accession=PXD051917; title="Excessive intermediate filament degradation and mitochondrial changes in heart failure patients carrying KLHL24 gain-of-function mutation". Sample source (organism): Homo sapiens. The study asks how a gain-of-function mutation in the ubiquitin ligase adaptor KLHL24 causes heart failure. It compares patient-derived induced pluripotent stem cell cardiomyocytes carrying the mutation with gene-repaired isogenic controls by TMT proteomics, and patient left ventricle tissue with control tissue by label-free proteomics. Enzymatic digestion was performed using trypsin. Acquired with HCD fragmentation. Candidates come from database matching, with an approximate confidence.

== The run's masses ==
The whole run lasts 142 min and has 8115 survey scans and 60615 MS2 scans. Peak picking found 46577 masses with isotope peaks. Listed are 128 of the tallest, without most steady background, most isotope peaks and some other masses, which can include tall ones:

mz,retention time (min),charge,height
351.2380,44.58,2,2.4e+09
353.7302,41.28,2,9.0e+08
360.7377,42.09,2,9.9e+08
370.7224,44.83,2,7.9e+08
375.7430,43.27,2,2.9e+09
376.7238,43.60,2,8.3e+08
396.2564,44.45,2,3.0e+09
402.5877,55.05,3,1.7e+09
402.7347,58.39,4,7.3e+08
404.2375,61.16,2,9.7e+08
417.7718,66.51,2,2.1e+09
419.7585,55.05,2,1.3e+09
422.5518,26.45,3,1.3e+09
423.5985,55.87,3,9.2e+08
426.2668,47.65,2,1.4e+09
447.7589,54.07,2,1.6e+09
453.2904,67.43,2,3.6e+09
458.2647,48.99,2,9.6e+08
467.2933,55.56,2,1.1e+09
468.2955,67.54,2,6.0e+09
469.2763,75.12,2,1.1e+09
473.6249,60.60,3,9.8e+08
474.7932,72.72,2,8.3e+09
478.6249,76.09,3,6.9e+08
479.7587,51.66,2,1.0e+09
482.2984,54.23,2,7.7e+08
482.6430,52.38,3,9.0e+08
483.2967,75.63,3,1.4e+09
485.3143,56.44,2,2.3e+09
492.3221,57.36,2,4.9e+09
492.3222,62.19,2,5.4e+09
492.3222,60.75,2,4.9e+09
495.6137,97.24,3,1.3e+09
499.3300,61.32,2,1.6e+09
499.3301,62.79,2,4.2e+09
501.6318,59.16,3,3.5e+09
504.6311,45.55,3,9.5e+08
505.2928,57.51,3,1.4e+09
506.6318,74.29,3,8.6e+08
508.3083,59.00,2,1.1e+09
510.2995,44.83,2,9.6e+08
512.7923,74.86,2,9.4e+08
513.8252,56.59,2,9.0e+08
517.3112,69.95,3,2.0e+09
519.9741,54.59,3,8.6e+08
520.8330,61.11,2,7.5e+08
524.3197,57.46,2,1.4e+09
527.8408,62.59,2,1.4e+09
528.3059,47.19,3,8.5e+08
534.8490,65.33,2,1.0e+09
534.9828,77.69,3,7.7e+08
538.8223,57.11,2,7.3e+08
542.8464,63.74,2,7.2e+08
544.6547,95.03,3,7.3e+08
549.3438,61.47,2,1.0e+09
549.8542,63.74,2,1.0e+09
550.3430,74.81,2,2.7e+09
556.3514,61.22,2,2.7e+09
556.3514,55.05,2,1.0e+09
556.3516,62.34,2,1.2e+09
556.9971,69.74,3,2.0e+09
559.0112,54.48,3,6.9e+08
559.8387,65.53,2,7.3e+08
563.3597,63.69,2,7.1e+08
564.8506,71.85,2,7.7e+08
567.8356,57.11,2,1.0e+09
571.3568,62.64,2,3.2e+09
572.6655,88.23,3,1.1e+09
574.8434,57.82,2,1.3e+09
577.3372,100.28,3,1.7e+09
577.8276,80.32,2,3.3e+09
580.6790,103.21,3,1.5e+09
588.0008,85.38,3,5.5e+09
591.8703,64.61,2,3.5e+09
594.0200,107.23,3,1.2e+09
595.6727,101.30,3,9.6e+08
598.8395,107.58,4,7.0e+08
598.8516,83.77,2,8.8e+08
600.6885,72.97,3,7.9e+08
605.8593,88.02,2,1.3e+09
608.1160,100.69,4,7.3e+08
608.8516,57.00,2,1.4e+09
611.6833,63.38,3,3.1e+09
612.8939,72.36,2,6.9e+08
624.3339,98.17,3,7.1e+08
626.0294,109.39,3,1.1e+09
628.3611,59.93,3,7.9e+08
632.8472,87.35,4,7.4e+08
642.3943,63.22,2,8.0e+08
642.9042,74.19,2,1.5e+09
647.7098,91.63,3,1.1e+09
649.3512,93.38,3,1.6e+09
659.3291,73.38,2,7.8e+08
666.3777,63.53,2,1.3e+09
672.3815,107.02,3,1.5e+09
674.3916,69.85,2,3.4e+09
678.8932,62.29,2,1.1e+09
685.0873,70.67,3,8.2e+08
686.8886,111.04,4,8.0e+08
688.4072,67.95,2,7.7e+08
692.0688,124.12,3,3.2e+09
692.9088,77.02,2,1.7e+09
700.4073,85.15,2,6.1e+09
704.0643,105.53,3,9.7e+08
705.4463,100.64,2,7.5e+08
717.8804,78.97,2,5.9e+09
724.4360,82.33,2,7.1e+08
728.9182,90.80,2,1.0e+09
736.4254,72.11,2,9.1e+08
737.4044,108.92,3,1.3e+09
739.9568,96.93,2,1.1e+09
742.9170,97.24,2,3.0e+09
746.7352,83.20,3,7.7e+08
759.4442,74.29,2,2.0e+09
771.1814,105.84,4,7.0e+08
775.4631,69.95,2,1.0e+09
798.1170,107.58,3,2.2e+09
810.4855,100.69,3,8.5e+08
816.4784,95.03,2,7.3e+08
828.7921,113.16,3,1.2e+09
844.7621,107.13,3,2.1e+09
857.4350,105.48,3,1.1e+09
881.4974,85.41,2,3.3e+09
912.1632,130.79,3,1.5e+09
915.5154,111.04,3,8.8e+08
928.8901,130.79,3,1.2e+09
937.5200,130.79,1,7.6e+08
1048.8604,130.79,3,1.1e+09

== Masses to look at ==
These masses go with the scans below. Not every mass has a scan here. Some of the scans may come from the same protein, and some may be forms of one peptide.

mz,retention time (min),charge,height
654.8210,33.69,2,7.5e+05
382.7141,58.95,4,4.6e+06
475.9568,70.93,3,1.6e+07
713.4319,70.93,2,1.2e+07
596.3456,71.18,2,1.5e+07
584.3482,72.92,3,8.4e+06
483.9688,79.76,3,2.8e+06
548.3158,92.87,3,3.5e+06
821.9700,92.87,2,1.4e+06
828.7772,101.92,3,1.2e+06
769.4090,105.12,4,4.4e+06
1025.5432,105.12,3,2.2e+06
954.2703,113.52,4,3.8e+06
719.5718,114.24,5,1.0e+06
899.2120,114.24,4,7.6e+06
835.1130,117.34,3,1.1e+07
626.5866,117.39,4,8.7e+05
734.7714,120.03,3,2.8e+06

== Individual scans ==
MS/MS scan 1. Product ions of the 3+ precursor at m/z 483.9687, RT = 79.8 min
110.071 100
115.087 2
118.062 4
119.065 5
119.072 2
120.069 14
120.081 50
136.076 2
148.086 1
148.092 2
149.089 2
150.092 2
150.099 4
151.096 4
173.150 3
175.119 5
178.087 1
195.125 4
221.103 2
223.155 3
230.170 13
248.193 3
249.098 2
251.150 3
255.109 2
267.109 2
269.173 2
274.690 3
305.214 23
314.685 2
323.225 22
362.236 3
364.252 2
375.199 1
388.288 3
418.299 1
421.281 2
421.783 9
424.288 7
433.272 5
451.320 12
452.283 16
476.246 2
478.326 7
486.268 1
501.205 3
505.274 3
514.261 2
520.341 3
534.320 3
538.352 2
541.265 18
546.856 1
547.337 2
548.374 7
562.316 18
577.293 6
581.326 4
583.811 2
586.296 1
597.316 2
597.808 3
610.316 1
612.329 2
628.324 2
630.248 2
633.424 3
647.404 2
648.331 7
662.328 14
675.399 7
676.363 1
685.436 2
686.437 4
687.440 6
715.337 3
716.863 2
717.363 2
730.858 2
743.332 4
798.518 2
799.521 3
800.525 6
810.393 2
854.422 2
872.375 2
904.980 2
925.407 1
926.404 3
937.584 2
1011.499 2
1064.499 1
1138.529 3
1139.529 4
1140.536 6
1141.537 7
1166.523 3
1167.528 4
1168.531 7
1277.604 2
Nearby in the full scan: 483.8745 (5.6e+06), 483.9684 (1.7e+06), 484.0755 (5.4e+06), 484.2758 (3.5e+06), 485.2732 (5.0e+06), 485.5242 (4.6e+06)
Best candidate: (tmtpro)-GAEIINPK(tmtpro) [0.90]
Source protein: Zinc finger protein 638 (ZNF638, Q14966)
Interpreted peaks:
  274.690 y2(2+)
  305.214 cleaved tag
  362.236 b1
  433.272 b2
  451.320 y1
  534.320 a3
  548.374 y2
  562.316 b3
  647.404 a4
  675.399 b4

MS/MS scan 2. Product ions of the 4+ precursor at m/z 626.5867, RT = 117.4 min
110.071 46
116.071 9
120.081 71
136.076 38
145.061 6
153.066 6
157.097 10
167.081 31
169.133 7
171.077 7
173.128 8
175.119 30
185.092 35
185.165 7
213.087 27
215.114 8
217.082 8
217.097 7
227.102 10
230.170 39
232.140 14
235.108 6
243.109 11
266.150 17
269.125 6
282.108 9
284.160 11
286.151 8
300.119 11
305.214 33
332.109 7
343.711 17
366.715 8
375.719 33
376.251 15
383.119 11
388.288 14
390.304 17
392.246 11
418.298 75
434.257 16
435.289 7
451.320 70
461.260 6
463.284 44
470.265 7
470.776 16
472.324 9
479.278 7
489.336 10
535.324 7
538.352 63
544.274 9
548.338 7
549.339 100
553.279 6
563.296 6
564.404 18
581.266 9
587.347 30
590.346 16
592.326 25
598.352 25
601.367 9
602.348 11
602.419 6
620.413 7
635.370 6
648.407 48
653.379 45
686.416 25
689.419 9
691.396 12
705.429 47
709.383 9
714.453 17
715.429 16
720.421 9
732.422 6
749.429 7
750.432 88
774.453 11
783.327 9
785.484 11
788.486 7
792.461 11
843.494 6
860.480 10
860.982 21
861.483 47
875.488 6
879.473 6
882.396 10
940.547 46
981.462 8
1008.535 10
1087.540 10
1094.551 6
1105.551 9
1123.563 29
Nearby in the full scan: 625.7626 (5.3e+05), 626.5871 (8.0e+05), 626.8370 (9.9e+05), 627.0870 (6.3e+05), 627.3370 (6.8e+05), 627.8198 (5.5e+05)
Best candidate: (tmtpro)-IMVGSTDDPSVFSLPDSK(tmtpro) [0.99]
Source protein: 5'-AMP-activated protein kinase subunit beta-2 (PRKAB2, O43741)
Interpreted peaks:
  120.081 immonium F
  266.150 int. PSV-18
  282.108 int. DPS-18
  284.160 int. PSV
  300.119 int. DPS
  305.214 cleaved tag
  332.109 int. TDD
  366.715 y4-18(2+)
  375.719 y4(2+)
  390.304 a1
  418.298 b1
  451.320 y1
  538.352 y2
  549.339 b2
  620.413 a3
  635.370 y3-18
  648.407 b3
  653.379 y3
  705.429 b4
  732.422 y4-18
  750.432 y4
  774.453 b5-18
  792.461 b5
  1008.535 b7
  1105.551 b8-18
  1123.563 b8
Likely interfering peptide: (tmtpro)-APNVVLVVSDSFDGR (3+, m/z 627.01): y1 175.119, y2 232.140, y5 581.266, b3 587.347, b4 686.416, y7 783.327, b5 785.484, y8 882.396, y9 981.462, y10 1094.551

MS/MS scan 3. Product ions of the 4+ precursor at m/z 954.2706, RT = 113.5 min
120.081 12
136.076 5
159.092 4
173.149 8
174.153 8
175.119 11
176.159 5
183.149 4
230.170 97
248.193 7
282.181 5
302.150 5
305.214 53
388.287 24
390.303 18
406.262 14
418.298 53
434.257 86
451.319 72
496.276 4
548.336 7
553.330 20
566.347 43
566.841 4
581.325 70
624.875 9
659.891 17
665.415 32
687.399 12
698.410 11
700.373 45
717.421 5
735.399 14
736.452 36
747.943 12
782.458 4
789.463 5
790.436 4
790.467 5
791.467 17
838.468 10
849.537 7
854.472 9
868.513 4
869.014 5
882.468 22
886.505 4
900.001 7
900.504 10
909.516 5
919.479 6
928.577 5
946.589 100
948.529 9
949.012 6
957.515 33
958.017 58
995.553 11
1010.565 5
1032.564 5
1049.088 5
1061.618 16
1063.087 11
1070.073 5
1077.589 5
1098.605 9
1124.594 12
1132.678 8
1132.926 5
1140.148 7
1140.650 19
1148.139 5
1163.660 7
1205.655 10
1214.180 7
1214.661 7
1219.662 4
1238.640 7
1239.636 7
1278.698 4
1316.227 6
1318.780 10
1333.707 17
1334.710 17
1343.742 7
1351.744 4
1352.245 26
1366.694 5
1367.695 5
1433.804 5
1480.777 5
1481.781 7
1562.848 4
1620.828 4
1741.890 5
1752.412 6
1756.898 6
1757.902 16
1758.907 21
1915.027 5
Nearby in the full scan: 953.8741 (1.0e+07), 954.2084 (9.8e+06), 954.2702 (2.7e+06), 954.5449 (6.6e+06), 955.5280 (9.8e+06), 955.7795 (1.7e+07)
Best candidate: (tmtpro)-LPGDK(tmtpro)EFVSWQQDLEDSVK(tmtpro)PTQQAR [0.99]
Source protein: 5'-AMP-activated protein kinase subunit beta-2 (PRKAB2, O43741)
Interpreted peaks:
  120.081 immonium F
  159.092 immonium W
  175.119 y1
  305.214 cleaved tag
  390.303 a1
  418.298 b1
  566.841 y7(2+)
  624.875 b6(2+)
  659.891 y9(2+)
  687.399 b4
  698.410 b7(2+)
  700.373 y6
  747.943 b8(2+)
  782.458 b9-18(2+)
  791.467 b9(2+)
  838.468 y12(2+)
  948.529 b11(2+)
  1070.073 b13(2+)
  1132.678 y7
  1132.926 y24(3+)
  1239.636 b16-18(2+)
  1318.780 y9
  1433.804 y10
  1562.848 y11

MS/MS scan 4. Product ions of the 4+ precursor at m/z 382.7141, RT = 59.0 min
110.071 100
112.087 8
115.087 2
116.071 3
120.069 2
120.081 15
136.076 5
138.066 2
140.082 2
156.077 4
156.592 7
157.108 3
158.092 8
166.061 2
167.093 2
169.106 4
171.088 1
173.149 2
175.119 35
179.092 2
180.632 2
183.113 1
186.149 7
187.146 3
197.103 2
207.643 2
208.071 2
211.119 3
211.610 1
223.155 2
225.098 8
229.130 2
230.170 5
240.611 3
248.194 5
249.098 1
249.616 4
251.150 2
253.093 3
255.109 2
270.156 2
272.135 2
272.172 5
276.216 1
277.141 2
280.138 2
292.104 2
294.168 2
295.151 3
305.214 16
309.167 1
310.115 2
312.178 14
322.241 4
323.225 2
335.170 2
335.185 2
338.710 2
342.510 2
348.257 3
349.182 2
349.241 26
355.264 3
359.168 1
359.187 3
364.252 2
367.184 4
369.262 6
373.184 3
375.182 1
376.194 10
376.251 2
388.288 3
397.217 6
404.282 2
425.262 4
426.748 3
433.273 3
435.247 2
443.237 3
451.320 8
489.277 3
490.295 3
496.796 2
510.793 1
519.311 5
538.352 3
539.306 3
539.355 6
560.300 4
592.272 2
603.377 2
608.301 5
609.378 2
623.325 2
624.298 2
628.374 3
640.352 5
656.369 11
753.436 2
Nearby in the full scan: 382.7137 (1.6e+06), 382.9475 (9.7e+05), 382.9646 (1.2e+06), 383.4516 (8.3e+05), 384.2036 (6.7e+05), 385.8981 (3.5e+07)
Best candidate: (tmtpro)-VDHHVFISNR [0.99]
Source protein: Zinc finger protein 638 (ZNF638, Q14966)
Interpreted peaks:
  110.071 immonium H
  112.087 immonium R-17
  120.081 immonium F
  157.108 y1-18
  158.092 y1-17
  175.119 y1
  225.098 int. DH-28
  253.093 int. DH
  272.135 y2-17
  305.214 cleaved tag
  359.168 y3-17
  376.194 y3
  397.217 b4(2+)
  404.282 b1
  489.277 y4
  519.311 b2
  628.374 a3
  656.369 b3

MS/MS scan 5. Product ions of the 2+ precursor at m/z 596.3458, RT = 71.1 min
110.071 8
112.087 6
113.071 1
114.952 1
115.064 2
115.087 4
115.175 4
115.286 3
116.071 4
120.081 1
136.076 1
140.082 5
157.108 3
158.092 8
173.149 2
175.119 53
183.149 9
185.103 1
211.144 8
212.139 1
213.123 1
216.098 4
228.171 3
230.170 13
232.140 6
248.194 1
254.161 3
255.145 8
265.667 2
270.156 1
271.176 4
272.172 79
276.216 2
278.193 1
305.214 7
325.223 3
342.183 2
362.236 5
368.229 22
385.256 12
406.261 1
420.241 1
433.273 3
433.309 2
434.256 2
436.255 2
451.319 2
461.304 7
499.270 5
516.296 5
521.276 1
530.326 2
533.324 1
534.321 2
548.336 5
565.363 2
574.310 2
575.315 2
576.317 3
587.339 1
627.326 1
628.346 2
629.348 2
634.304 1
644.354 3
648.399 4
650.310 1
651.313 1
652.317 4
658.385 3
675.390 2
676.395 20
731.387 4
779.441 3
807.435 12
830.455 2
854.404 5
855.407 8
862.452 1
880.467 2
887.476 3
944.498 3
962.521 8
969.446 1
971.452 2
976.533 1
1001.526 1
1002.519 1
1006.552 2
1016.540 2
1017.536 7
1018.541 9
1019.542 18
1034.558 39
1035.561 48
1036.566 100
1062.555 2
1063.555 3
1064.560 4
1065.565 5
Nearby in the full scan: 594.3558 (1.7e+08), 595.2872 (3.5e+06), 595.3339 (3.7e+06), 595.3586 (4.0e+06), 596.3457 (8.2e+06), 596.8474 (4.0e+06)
Best candidate: (tmtpro)-GVSQMPLR [0.99]
Source protein: Bifunctional purine biosynthesis protein ATIC (ATIC, P31939)
Interpreted peaks:
  112.087 immonium R-17
  157.108 y1-18
  158.092 y1-17
  175.119 y1
  271.176 y2-17
  305.214 cleaved tag
  342.183 int. MPL
  362.236 b1
  368.229 y3-17
  385.256 y3
  433.309 a2
  461.304 b2
  499.270 y4-17
  516.296 y4
  530.326 b3-18
  548.336 b3
  587.339 precursor-18(2+)
  627.326 y5-17
  644.354 y5
  648.399 a4
  658.385 b4-18
  676.395 b4
  731.387 y6
  779.441 a5
  807.435 b5
  830.455 y7

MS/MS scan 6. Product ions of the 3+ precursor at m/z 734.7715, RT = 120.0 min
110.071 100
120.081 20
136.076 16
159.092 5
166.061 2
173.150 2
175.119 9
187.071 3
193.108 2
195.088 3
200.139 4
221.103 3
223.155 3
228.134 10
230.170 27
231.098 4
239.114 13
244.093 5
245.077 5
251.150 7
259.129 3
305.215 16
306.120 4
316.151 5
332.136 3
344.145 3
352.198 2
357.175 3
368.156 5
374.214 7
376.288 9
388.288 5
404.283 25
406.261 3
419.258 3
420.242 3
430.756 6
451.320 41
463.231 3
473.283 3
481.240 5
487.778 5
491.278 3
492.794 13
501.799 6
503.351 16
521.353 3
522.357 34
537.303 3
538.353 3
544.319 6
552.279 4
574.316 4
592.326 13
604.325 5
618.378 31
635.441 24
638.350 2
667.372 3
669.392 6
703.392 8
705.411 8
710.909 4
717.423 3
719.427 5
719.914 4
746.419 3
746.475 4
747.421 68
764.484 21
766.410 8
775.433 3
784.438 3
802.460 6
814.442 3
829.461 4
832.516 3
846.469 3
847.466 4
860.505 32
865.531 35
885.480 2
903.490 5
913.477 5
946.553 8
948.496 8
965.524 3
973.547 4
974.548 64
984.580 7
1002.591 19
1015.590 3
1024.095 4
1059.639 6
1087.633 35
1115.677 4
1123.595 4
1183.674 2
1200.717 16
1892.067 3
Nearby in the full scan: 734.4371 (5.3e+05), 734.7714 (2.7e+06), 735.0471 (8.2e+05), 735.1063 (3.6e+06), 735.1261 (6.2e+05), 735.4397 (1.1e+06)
Best candidate: (tmtpro)-VVDELNLLHTELAK(tmtpro) [0.99]
Source protein: DCC-interacting protein 13-beta (APPL2, Q8NEU8)
Interpreted peaks:
  110.071 immonium H
  200.139 int. LN-28
  221.103 int. HT-18
  223.155 int. LH-28
  228.134 int. LN
  231.098 int. TE
  239.114 int. HT
  245.077 int. DE
  251.150 int. LH
  305.215 cleaved tag
  344.145 int. VDE
  352.198 int. LHT
  357.175 int. ELN
  368.156 int. HTE
  376.288 a1
  404.283 b1
  451.320 y1
  481.240 int. LHTE
  492.794 y6-18(2+)
  501.799 y6(2+)
  503.351 b2
  522.357 y2
  618.378 b3
  635.441 y3
  669.392 b9(2+)
  710.909 b10-18(2+)
  719.427 a4
  719.914 b10(2+)
  746.475 y4-18
  747.421 b4
  764.484 y4
  775.433 b11-18(2+)
  784.438 b11(2+)
  832.516 a5
  860.505 b5
  865.531 y5
  946.553 a6
  974.548 b6
  984.580 y6-18
  1002.591 y6
  1059.639 a7
  1087.633 b7
  1115.677 y7
  1200.717 b8
Likely interfering peptide: (tmtpro)-DATLQDMGTYVVMVGAAR (3+, m/z 734.71): y1 175.119, y4 374.214, y5 473.283, b2 491.278, b3 592.326, y6 604.325, y7 703.392, b4 705.411, y8 802.460, b6 948.496, y9 965.524, y11 1123.595

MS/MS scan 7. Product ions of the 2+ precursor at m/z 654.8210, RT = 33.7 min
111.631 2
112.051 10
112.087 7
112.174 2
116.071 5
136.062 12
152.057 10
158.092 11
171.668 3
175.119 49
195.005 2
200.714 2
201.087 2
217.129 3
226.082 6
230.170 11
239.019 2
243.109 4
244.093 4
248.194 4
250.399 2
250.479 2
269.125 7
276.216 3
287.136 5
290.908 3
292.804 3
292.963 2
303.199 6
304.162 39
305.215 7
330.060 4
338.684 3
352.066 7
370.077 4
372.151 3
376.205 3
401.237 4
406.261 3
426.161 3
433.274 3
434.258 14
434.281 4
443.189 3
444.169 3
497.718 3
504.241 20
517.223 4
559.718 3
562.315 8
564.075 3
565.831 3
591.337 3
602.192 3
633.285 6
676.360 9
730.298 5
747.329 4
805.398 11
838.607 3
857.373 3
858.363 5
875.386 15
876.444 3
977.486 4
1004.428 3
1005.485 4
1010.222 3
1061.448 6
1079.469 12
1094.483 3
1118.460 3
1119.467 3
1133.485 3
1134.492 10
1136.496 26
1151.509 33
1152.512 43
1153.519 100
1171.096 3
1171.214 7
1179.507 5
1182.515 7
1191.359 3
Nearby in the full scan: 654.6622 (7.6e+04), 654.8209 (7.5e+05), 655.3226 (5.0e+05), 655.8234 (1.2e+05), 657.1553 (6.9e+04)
Best candidate: (tmtpro)-EQNEAEER [0.99]
Source protein: Zinc finger protein 638 (ZNF638, Q14966)
Interpreted peaks:
  112.087 immonium R-17
  158.092 y1-17
  175.119 y1
  287.136 y2-17
  304.162 y2
  305.215 cleaved tag
  372.151 int. QNE
  406.261 a1
  434.258 b1
  443.189 int. QNEA
  444.169 int. NEAE
  504.241 y4
  562.315 b2
  633.285 y5
  676.360 b3
  730.298 y6-17
  747.329 y6
  805.398 b4
  857.373 y7-18
  858.363 y7-17
  875.386 y7
  876.444 b5
  977.486 a6
  1005.485 b6

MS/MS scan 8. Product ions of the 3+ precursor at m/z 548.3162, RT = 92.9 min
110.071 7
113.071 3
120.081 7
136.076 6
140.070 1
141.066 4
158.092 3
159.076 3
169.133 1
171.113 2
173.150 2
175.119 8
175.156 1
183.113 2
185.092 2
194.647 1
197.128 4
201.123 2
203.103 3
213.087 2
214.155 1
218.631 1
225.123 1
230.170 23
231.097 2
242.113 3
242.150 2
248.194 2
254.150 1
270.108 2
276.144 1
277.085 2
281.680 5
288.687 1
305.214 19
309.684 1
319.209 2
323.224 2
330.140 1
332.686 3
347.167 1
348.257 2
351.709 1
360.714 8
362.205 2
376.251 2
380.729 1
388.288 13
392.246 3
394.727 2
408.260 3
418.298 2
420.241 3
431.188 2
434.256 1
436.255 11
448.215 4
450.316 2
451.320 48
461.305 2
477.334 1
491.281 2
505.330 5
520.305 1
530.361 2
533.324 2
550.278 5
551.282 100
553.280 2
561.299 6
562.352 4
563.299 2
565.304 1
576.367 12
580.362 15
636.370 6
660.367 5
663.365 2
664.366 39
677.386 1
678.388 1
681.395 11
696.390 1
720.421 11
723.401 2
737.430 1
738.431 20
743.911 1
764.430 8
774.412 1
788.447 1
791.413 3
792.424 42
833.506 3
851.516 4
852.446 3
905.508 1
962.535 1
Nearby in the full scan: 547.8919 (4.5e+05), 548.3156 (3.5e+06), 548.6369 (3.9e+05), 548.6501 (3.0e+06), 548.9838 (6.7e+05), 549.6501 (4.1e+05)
Best candidate: (tmtpro)-MDLQIGTEK(tmtpro) [0.99]
Source protein: Zinc finger protein 638 (ZNF638, Q14966)
Interpreted peaks:
  141.066 int. GT-18
  159.076 int. GT
  171.113 int. IG
  203.103 int. TE-28
  213.087 int. TE-18
  214.155 int. LQ-28
  231.097 int. TE
  242.150 int. LQ
  281.680 y2-18(2+)
  305.214 cleaved tag
  360.714 y4-18(2+)
  408.260 a1
  436.255 b1
  451.320 y1
  551.282 b2
  562.352 y2-18
  580.362 y2
  636.370 a3
  664.366 b3
  720.421 y4-18
  738.431 y4
  764.430 a4
  774.412 b4-18
  792.424 b4
  833.506 y5-18
  851.516 y5
  905.508 b5
  962.535 b6

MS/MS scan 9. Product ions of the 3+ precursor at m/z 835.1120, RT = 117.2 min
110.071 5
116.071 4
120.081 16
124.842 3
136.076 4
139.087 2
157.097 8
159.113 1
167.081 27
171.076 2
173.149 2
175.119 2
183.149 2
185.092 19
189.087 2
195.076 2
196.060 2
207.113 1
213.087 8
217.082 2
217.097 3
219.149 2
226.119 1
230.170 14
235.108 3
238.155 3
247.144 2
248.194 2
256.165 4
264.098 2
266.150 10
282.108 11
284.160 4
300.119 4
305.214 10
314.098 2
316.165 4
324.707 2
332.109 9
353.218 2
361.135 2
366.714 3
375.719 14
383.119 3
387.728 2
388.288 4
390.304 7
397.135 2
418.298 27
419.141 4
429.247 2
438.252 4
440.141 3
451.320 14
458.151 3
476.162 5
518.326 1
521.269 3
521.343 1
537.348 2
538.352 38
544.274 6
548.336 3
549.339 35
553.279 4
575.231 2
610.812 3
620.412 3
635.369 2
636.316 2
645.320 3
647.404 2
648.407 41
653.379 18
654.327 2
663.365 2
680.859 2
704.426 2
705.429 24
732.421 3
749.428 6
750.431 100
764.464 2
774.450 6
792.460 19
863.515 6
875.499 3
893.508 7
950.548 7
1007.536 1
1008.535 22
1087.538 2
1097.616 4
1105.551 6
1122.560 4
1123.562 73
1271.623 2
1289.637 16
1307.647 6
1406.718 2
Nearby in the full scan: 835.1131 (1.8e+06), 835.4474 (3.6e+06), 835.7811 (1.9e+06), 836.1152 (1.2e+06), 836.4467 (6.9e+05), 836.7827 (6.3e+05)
Same neutral mass as scan 2, in a different charge state and at about the same time. The peaks in common include that scan's b5, b7, b8, y1, y2, y3, y4 and y4(2+).
Best candidate: (tmtpro)-IMVGSTDDPSVFSLPDSK(tmtpro) [0.99]
Source protein: 5'-AMP-activated protein kinase subunit beta-2 (PRKAB2, O43741)
Interpreted peaks:
  120.081 immonium F
  157.097 int. VG
  167.081 int. PS-18
  171.076 int. ST-18
  185.092 int. PS
  189.087 int. ST
  207.113 int. FS-28
  213.087 int. DP
  217.082 int. TD
  217.097 int. FS-18
  219.149 int. VF-28
  235.108 int. FS
  247.144 int. VF
  266.150 int. PSV-18
  282.108 int. DPS-18
  284.160 int. PSV
  300.119 int. DPS
  305.214 cleaved tag
  314.098 int. TDD-18
  332.109 int. TDD
  361.135 int. GSTD
  366.714 y4-18(2+)
  375.719 y4(2+)
  390.304 a1
  418.298 b1
  419.141 int. STDD
  451.320 y1
  521.343 a2
  538.352 y2
  549.339 b2
  620.412 a3
  635.369 y3-18
  648.407 b3
  653.379 y3
  705.429 b4
  732.421 y4-18
  750.431 y4
  764.464 a5
  774.450 b5-18
  792.460 b5
  863.515 y5
  875.499 b6-18
  893.508 b6
  950.548 y6
  1008.535 b7
  1097.616 y7
  1105.551 b8-18
  1123.562 b8
  1289.637 b10-18
  1307.647 b10
  1406.718 b11

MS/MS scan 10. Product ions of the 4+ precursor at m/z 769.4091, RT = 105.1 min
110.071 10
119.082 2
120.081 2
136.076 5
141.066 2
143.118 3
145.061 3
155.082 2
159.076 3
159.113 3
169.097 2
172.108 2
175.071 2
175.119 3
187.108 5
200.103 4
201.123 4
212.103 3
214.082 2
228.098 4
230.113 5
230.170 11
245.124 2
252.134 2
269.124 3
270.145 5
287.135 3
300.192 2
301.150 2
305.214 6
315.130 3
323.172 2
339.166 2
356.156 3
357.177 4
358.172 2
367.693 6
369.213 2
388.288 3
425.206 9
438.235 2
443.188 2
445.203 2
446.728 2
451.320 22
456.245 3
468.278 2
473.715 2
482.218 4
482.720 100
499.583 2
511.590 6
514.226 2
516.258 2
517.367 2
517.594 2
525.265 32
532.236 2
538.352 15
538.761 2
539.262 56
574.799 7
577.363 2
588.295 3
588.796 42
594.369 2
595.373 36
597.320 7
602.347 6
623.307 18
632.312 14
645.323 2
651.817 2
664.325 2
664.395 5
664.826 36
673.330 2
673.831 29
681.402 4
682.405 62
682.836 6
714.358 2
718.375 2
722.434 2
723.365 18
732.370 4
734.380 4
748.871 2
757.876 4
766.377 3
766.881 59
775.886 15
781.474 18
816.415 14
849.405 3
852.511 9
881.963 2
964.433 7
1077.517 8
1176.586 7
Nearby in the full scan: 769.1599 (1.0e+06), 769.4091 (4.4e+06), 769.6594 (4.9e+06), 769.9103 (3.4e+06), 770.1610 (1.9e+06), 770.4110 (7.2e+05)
Best candidate: (tmtpro)-YEHDDIVSTVSVLSSGTQAVSGSK(tmtpro) [0.99]
Source protein: Methylosome protein WDR77 (WDR77, Q9BQA1)
Interpreted peaks:
  110.071 immonium H
  136.076 immonium Y
  141.066 int. GT-18
  145.061 int. SG
  159.076 int. GT
  159.113 int. VS-28
  169.097 int. VS-18
  172.108 int. QA-28
  175.071 int. SS
  187.108 int. VS
  200.103 int. QA
  201.123 int. TV
  212.103 int. TQ-18
  230.113 int. TQ
  269.124 int. GTQ-18
  287.135 int. GTQ
  300.192 int. IVS
  301.150 int. TQA
  305.214 cleaved tag
  358.172 int. GTQA
  367.693 b3(2+)
  425.206 b4(2+)
  451.320 y1
  468.278 b1
  473.715 b5-18(2+)
  482.720 b5(2+)
  538.352 y2
  539.262 b6(2+)
  577.363 y3-18
  588.796 b7(2+)
  595.373 y3
  597.320 b2
  623.307 b8-18(2+)
  632.312 b8(2+)
  664.395 y4-18
  673.831 b9-18(2+)
  682.405 y4
  682.836 b9(2+)
  723.365 b10-18(2+)
  732.370 b10(2+)
  734.380 b3
  766.881 b11-18(2+)
  775.886 b11(2+)
  781.474 y5
  816.415 b12-18(2+)
  849.405 b4
  852.511 y6
  881.963 b13(2+)
  964.433 b5
  1077.517 b6
  1176.586 b7

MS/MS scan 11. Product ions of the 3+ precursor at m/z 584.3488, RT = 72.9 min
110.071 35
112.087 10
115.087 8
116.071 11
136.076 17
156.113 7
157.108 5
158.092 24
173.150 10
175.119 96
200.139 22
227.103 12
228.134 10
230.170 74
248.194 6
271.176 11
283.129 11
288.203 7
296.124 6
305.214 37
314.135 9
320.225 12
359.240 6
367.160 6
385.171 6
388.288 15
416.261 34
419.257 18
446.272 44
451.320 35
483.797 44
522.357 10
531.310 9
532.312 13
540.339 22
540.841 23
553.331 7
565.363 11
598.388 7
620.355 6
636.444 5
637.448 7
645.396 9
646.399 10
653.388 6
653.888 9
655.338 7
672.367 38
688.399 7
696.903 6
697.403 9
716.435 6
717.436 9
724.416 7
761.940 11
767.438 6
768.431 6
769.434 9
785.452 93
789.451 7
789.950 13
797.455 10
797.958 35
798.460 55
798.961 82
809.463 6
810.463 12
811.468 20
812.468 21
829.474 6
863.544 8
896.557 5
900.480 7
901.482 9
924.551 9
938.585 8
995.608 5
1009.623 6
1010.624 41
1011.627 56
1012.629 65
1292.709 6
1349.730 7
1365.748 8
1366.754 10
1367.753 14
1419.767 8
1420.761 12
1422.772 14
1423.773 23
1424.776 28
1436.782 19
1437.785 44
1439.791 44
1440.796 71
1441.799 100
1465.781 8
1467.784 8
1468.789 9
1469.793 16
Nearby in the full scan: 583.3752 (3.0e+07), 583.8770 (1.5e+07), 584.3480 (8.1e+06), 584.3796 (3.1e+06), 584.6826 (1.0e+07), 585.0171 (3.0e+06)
Best candidate: (tmtpro)-NK(tmtpro)DLPESALR [0.99]
Source protein: Bifunctional purine biosynthesis protein ATIC (ATIC, P31939)
Interpreted peaks:
  112.087 immonium R-17
  157.108 y1-18
  158.092 y1-17
  175.119 y1
  271.176 y2-17
  288.203 y2
  296.124 int. PES-18
  305.214 cleaved tag
  314.135 int. PES
  359.240 y3
  385.171 int. PESA
  419.257 b1
  446.272 y4
  483.797 b3(2+)
  540.339 b4(2+)
  540.841 b4(2+) iso1
  653.388 b6(2+)
  653.888 b6(2+) iso1
  655.338 y6-17
  672.367 y6
  696.903 b7(2+)
  697.403 b7(2+) iso1
  767.438 y7-18
  768.431 y7-17
  785.452 y7
  900.480 y8
  938.585 a3

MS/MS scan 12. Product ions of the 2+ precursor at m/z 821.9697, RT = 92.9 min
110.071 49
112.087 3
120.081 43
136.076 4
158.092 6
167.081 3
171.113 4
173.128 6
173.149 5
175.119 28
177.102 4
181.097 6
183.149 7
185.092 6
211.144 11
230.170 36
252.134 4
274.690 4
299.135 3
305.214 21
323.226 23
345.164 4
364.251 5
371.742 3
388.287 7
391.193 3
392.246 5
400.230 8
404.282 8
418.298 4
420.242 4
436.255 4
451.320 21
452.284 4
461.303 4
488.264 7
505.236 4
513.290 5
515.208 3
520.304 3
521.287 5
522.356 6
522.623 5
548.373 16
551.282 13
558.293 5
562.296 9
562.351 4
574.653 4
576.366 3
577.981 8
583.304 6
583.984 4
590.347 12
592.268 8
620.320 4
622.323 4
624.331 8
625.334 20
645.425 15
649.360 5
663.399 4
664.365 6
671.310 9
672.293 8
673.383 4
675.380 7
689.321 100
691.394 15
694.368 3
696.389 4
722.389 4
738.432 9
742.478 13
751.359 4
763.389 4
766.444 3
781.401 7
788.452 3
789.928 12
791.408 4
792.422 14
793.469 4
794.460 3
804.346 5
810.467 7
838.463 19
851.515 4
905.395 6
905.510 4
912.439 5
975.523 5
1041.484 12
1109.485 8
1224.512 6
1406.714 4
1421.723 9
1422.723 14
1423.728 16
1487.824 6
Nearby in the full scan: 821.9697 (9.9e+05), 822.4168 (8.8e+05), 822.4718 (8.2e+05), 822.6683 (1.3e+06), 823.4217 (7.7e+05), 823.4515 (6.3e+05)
The same neutral mass as scan 8, in a different charge state and at about the same time. Shared peaks include that scan's b1, b2, b3, b4, b5, y1, y4 and y5.
Best candidate: (tmtpro)-MDLQIGTEK(tmtpro) [0.90]
Source protein: Zinc finger protein 638 (ZNF638, Q14966)
Interpreted peaks:
  305.214 cleaved tag
  436.255 b1
  451.320 y1
  551.282 b2
  562.351 y2-18
  663.399 y3-18
  664.365 b3
  738.432 y4
  792.422 b4
  851.515 y5
  905.510 b5

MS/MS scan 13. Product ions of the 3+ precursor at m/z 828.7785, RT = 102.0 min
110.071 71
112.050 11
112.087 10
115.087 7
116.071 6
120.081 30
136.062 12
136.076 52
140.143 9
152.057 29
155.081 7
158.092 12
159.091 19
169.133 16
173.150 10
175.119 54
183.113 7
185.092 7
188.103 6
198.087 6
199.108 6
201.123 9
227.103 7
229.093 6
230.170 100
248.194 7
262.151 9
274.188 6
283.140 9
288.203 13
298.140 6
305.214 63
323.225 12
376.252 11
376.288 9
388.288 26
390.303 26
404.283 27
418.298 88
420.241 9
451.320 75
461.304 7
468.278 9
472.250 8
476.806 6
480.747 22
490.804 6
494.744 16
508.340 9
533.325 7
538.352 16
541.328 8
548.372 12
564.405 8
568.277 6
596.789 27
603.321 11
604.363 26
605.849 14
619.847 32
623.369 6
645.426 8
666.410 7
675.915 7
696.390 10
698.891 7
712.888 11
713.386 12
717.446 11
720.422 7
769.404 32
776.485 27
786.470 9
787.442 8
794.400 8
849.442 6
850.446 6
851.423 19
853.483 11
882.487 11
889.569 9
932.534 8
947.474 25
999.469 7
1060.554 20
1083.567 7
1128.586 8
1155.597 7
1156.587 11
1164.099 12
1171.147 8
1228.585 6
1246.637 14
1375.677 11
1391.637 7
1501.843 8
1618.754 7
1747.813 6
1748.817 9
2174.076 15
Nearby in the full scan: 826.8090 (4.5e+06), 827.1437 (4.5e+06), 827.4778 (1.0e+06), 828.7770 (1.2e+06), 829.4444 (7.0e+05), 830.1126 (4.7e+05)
Best candidate: (tmtpro)-K(tmtpro)ENEEWIC(cam)AINNISR [0.99]
Source protein: DCC-interacting protein 13-beta (APPL2, Q8NEU8)
Interpreted peaks:
  112.087 immonium R-17
  158.092 y1-17
  159.091 immonium W
  175.119 y1
  262.151 y2
  305.214 cleaved tag
  472.250 y4-17
  490.804 b3(2+)
  603.321 y5
  619.847 b5(2+)
  712.888 b6(2+)
  713.386 b6(2+) iso1
  787.442 y7
  849.442 b8(2+)
  947.474 y8
  1060.554 y9
  1155.597 b14(2+)
  1246.637 y10
  1375.677 y11
  1618.754 y13
  1747.813 y14
  1748.817 y14 iso1

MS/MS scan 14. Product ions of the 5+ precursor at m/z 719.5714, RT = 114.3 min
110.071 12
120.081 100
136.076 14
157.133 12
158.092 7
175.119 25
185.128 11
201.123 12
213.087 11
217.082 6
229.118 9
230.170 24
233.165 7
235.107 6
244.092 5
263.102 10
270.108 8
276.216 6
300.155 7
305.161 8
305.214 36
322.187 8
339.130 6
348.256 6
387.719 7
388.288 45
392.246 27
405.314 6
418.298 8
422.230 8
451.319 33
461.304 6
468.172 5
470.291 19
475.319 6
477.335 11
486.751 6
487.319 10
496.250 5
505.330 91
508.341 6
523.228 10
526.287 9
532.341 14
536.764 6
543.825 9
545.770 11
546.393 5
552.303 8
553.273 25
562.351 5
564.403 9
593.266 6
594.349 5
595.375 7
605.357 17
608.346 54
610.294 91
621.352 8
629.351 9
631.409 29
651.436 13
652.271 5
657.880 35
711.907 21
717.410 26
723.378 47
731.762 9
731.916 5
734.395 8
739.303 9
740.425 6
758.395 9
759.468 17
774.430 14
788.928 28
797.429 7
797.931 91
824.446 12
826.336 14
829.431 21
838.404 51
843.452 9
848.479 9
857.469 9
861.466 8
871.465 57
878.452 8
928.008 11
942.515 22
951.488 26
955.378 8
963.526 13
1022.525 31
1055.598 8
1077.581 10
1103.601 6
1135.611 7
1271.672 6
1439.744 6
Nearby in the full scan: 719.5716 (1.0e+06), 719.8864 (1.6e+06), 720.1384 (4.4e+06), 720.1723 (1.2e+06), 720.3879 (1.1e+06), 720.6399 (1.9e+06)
Best candidate: (tmtpro)-K(tmtpro)SDFEVFDALK(tmtpro)LDSMESSETSC(cam)R [0.98]
Source protein: 5'-AMP-activated protein kinase subunit beta-2 (PRKAB2, O43741)
Interpreted peaks:
  120.081 immonium F
  158.092 y1-17
  175.119 y1
  300.155 int. DAL
  305.214 cleaved tag
  470.291 b3(2+)
  523.228 y4
  543.825 b4(2+)
  608.346 b5(2+)
  652.271 y5
  657.880 b6(2+)
  731.762 b11(3+)
  739.303 y6
  788.928 b8(2+)
  824.446 b9(2+)
  826.336 y7
  955.378 y8
Likely interfering peptide: (tmtpro)-SIPDGSEK(tmtpro)GDFIALDLGGSSFR (4+, m/z 719.89): y2 322.187, y4 496.250, b2 505.330, y5 553.273, y6 610.294, b4 717.410, y7 723.378, b5 774.430, y8 838.404, b6 861.466, y9 951.488, y10 1022.525, y11 1135.611

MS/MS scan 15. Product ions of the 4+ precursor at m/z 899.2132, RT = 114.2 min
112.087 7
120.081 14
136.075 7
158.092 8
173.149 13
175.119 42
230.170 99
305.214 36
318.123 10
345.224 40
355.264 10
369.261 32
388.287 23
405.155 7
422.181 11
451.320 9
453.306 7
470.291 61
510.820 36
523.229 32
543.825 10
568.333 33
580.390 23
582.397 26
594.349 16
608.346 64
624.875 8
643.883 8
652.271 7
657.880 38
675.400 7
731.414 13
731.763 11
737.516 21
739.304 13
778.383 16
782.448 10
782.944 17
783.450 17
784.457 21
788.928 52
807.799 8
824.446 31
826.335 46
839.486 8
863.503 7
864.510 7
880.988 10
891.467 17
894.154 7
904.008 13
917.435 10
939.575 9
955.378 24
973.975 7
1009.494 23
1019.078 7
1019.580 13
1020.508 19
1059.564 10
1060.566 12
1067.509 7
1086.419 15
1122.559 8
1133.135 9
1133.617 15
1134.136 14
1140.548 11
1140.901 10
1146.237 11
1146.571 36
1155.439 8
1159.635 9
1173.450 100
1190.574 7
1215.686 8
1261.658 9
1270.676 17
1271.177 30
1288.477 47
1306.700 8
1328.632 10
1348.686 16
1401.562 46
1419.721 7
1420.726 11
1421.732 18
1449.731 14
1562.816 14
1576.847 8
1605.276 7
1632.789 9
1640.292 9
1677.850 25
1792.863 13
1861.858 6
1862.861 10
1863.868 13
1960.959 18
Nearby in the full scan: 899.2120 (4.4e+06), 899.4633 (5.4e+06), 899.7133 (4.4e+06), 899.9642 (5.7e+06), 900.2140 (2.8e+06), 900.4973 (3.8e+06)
Same neutral mass as scan 14, at another charge and at about the same time. Recurring here: that scan's b9(2+), b11(3+), y1, y4, y5, y6, y7 and y8.
Best candidate: (tmtpro)-K(tmtpro)SDFEVFDALK(tmtpro)LDSMESSETSC(cam)R [0.99]
Source protein: 5'-AMP-activated protein kinase subunit beta-2 (PRKAB2, O43741)
Interpreted peaks:
  112.087 immonium R-17
  120.081 immonium F
  158.092 y1-17
  175.119 y1
  305.214 cleaved tag
  318.123 y2-17
  369.261 b1(2+)
  405.155 y3-17
  422.181 y3
  470.291 b3(2+)
  523.229 y4
  543.825 b4(2+)
  608.346 b5(2+)
  652.271 y5
  657.880 b6(2+)
  731.414 b7(2+)
  731.763 b11(3+)
  737.516 b1
  739.304 y6
  788.928 b8(2+)
  807.799 b13(3+)
  824.446 b9(2+)
  826.335 y7
  880.988 b10(2+)
  917.435 y13(2+)
  939.575 b3
  955.378 y8
  973.975 y14(2+)
  1009.494 y15(2+)
  1086.419 y9
  1140.548 y17(2+)
  1155.439 y10-18
  1173.450 y10
  1215.686 b5
  1288.477 y11
  1401.562 y12
  1576.847 b8

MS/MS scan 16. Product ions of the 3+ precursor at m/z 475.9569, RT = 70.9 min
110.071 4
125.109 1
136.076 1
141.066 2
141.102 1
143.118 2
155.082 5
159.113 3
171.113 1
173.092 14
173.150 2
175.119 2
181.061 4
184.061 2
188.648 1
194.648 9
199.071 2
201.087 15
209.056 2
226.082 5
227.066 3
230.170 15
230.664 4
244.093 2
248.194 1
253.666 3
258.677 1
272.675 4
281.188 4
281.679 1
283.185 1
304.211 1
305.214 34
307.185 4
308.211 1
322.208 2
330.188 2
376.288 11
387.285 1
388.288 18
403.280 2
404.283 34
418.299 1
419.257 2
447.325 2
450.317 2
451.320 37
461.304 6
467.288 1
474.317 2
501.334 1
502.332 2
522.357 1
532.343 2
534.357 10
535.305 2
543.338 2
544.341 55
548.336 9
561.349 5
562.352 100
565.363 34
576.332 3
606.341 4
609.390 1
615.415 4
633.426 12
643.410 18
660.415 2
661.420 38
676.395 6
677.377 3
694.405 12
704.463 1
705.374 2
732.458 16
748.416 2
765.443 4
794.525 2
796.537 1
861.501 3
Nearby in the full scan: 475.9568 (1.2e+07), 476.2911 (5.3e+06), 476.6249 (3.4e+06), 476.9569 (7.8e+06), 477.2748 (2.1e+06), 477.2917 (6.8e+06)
Best candidate: (tmtpro)-VASVAENK(tmtpro) [0.99]
Source protein: Nuclear pore complex protein Nup93 (NUP93, Q8N1F7)
Interpreted peaks:
  143.118 int. VA-28
  171.113 int. VA
  173.092 int. AE-28
  201.087 int. AE
  226.082 int. EN-18
  244.093 int. EN
  283.185 y2(2+)
  305.214 cleaved tag
  376.288 a1
  404.283 b1
  447.325 a2
  451.320 y1
  534.357 a3
  544.341 b3-18
  548.336 y2-17
  562.352 b3
  565.363 y2
  633.426 a4
  643.410 b4-18
  661.420 b4
  676.395 y3-18
  677.377 y3-17
  694.405 y3
  704.463 a5
  732.458 b5
  748.416 y4-17
  765.443 y4
  861.501 b6

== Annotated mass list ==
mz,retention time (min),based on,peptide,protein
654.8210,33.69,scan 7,(tmtpro)-EQNEAEER,ZNF638
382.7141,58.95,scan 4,(tmtpro)-VDHHVFISNR,ZNF638
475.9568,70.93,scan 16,(tmtpro)-VASVAENK(tmtpro),NUP93
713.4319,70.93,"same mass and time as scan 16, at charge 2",(tmtpro)-VASVAENK(tmtpro),NUP93
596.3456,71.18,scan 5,(tmtpro)-GVSQMPLR,ATIC
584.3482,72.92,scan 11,(tmtpro)-NK(tmtpro)DLPESALR,ATIC
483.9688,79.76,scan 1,(tmtpro)-GAEIINPK(tmtpro),ZNF638
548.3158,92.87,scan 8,(tmtpro)-MDLQIGTEK(tmtpro),ZNF638
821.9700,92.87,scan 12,(tmtpro)-MDLQIGTEK(tmtpro),ZNF638
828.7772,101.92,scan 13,(tmtpro)-K(tmtpro)ENEEWIC(cam)AINNISR,APPL2
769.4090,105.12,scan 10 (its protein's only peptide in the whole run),(tmtpro)-YEHDDIVSTVSVLSSGTQAVSGSK(tmtpro),WDR77 (rests on one peptide)
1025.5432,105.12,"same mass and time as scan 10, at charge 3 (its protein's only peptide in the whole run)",(tmtpro)-YEHDDIVSTVSVLSSGTQAVSGSK(tmtpro),WDR77 (rests on one peptide)
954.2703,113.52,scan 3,(tmtpro)-LPGDK(tmtpro)EFVSWQQDLEDSVK(tmtpro)PTQQAR,PRKAB2
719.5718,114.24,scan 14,(tmtpro)-K(tmtpro)SDFEVFDALK(tmtpro)LDSMESSETSC(cam)R,PRKAB2
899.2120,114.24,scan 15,(tmtpro)-K(tmtpro)SDFEVFDALK(tmtpro)LDSMESSETSC(cam)R,PRKAB2
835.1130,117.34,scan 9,(tmtpro)-IMVGSTDDPSVFSLPDSK(tmtpro),PRKAB2
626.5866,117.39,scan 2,(tmtpro)-IMVGSTDDPSVFSLPDSK(tmtpro),PRKAB2
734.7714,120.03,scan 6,(tmtpro)-VVDELNLLHTELAK(tmtpro),APPL2

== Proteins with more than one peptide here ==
- Scans 1, 4, 7, 8 and 12: 4 peptides of Zinc finger protein 638 (ZNF638, Q14966). These scans cover residues 1034-1043, 1213-1220, 1322-1330 and 1968-1975 of its 1978 residues.
- Scans 2, 3, 9, 14 and 15: 3 peptides of 5'-AMP-activated protein kinase subunit beta-2 (PRKAB2, O43741). These scans cover residues 35-77 and 157-179 of its 272 residues.
- Scans 5 and 11: 2 peptides of Bifunctional purine biosynthesis protein ATIC (ATIC, P31939). These scans cover residues 200-207 and 407-416 of its 592 residues.
- Scans 6 and 13: 2 peptides of DCC-interacting protein 13-beta (APPL2, Q8NEU8). These scans cover residues 92-105 and 361-375 of its 664 residues.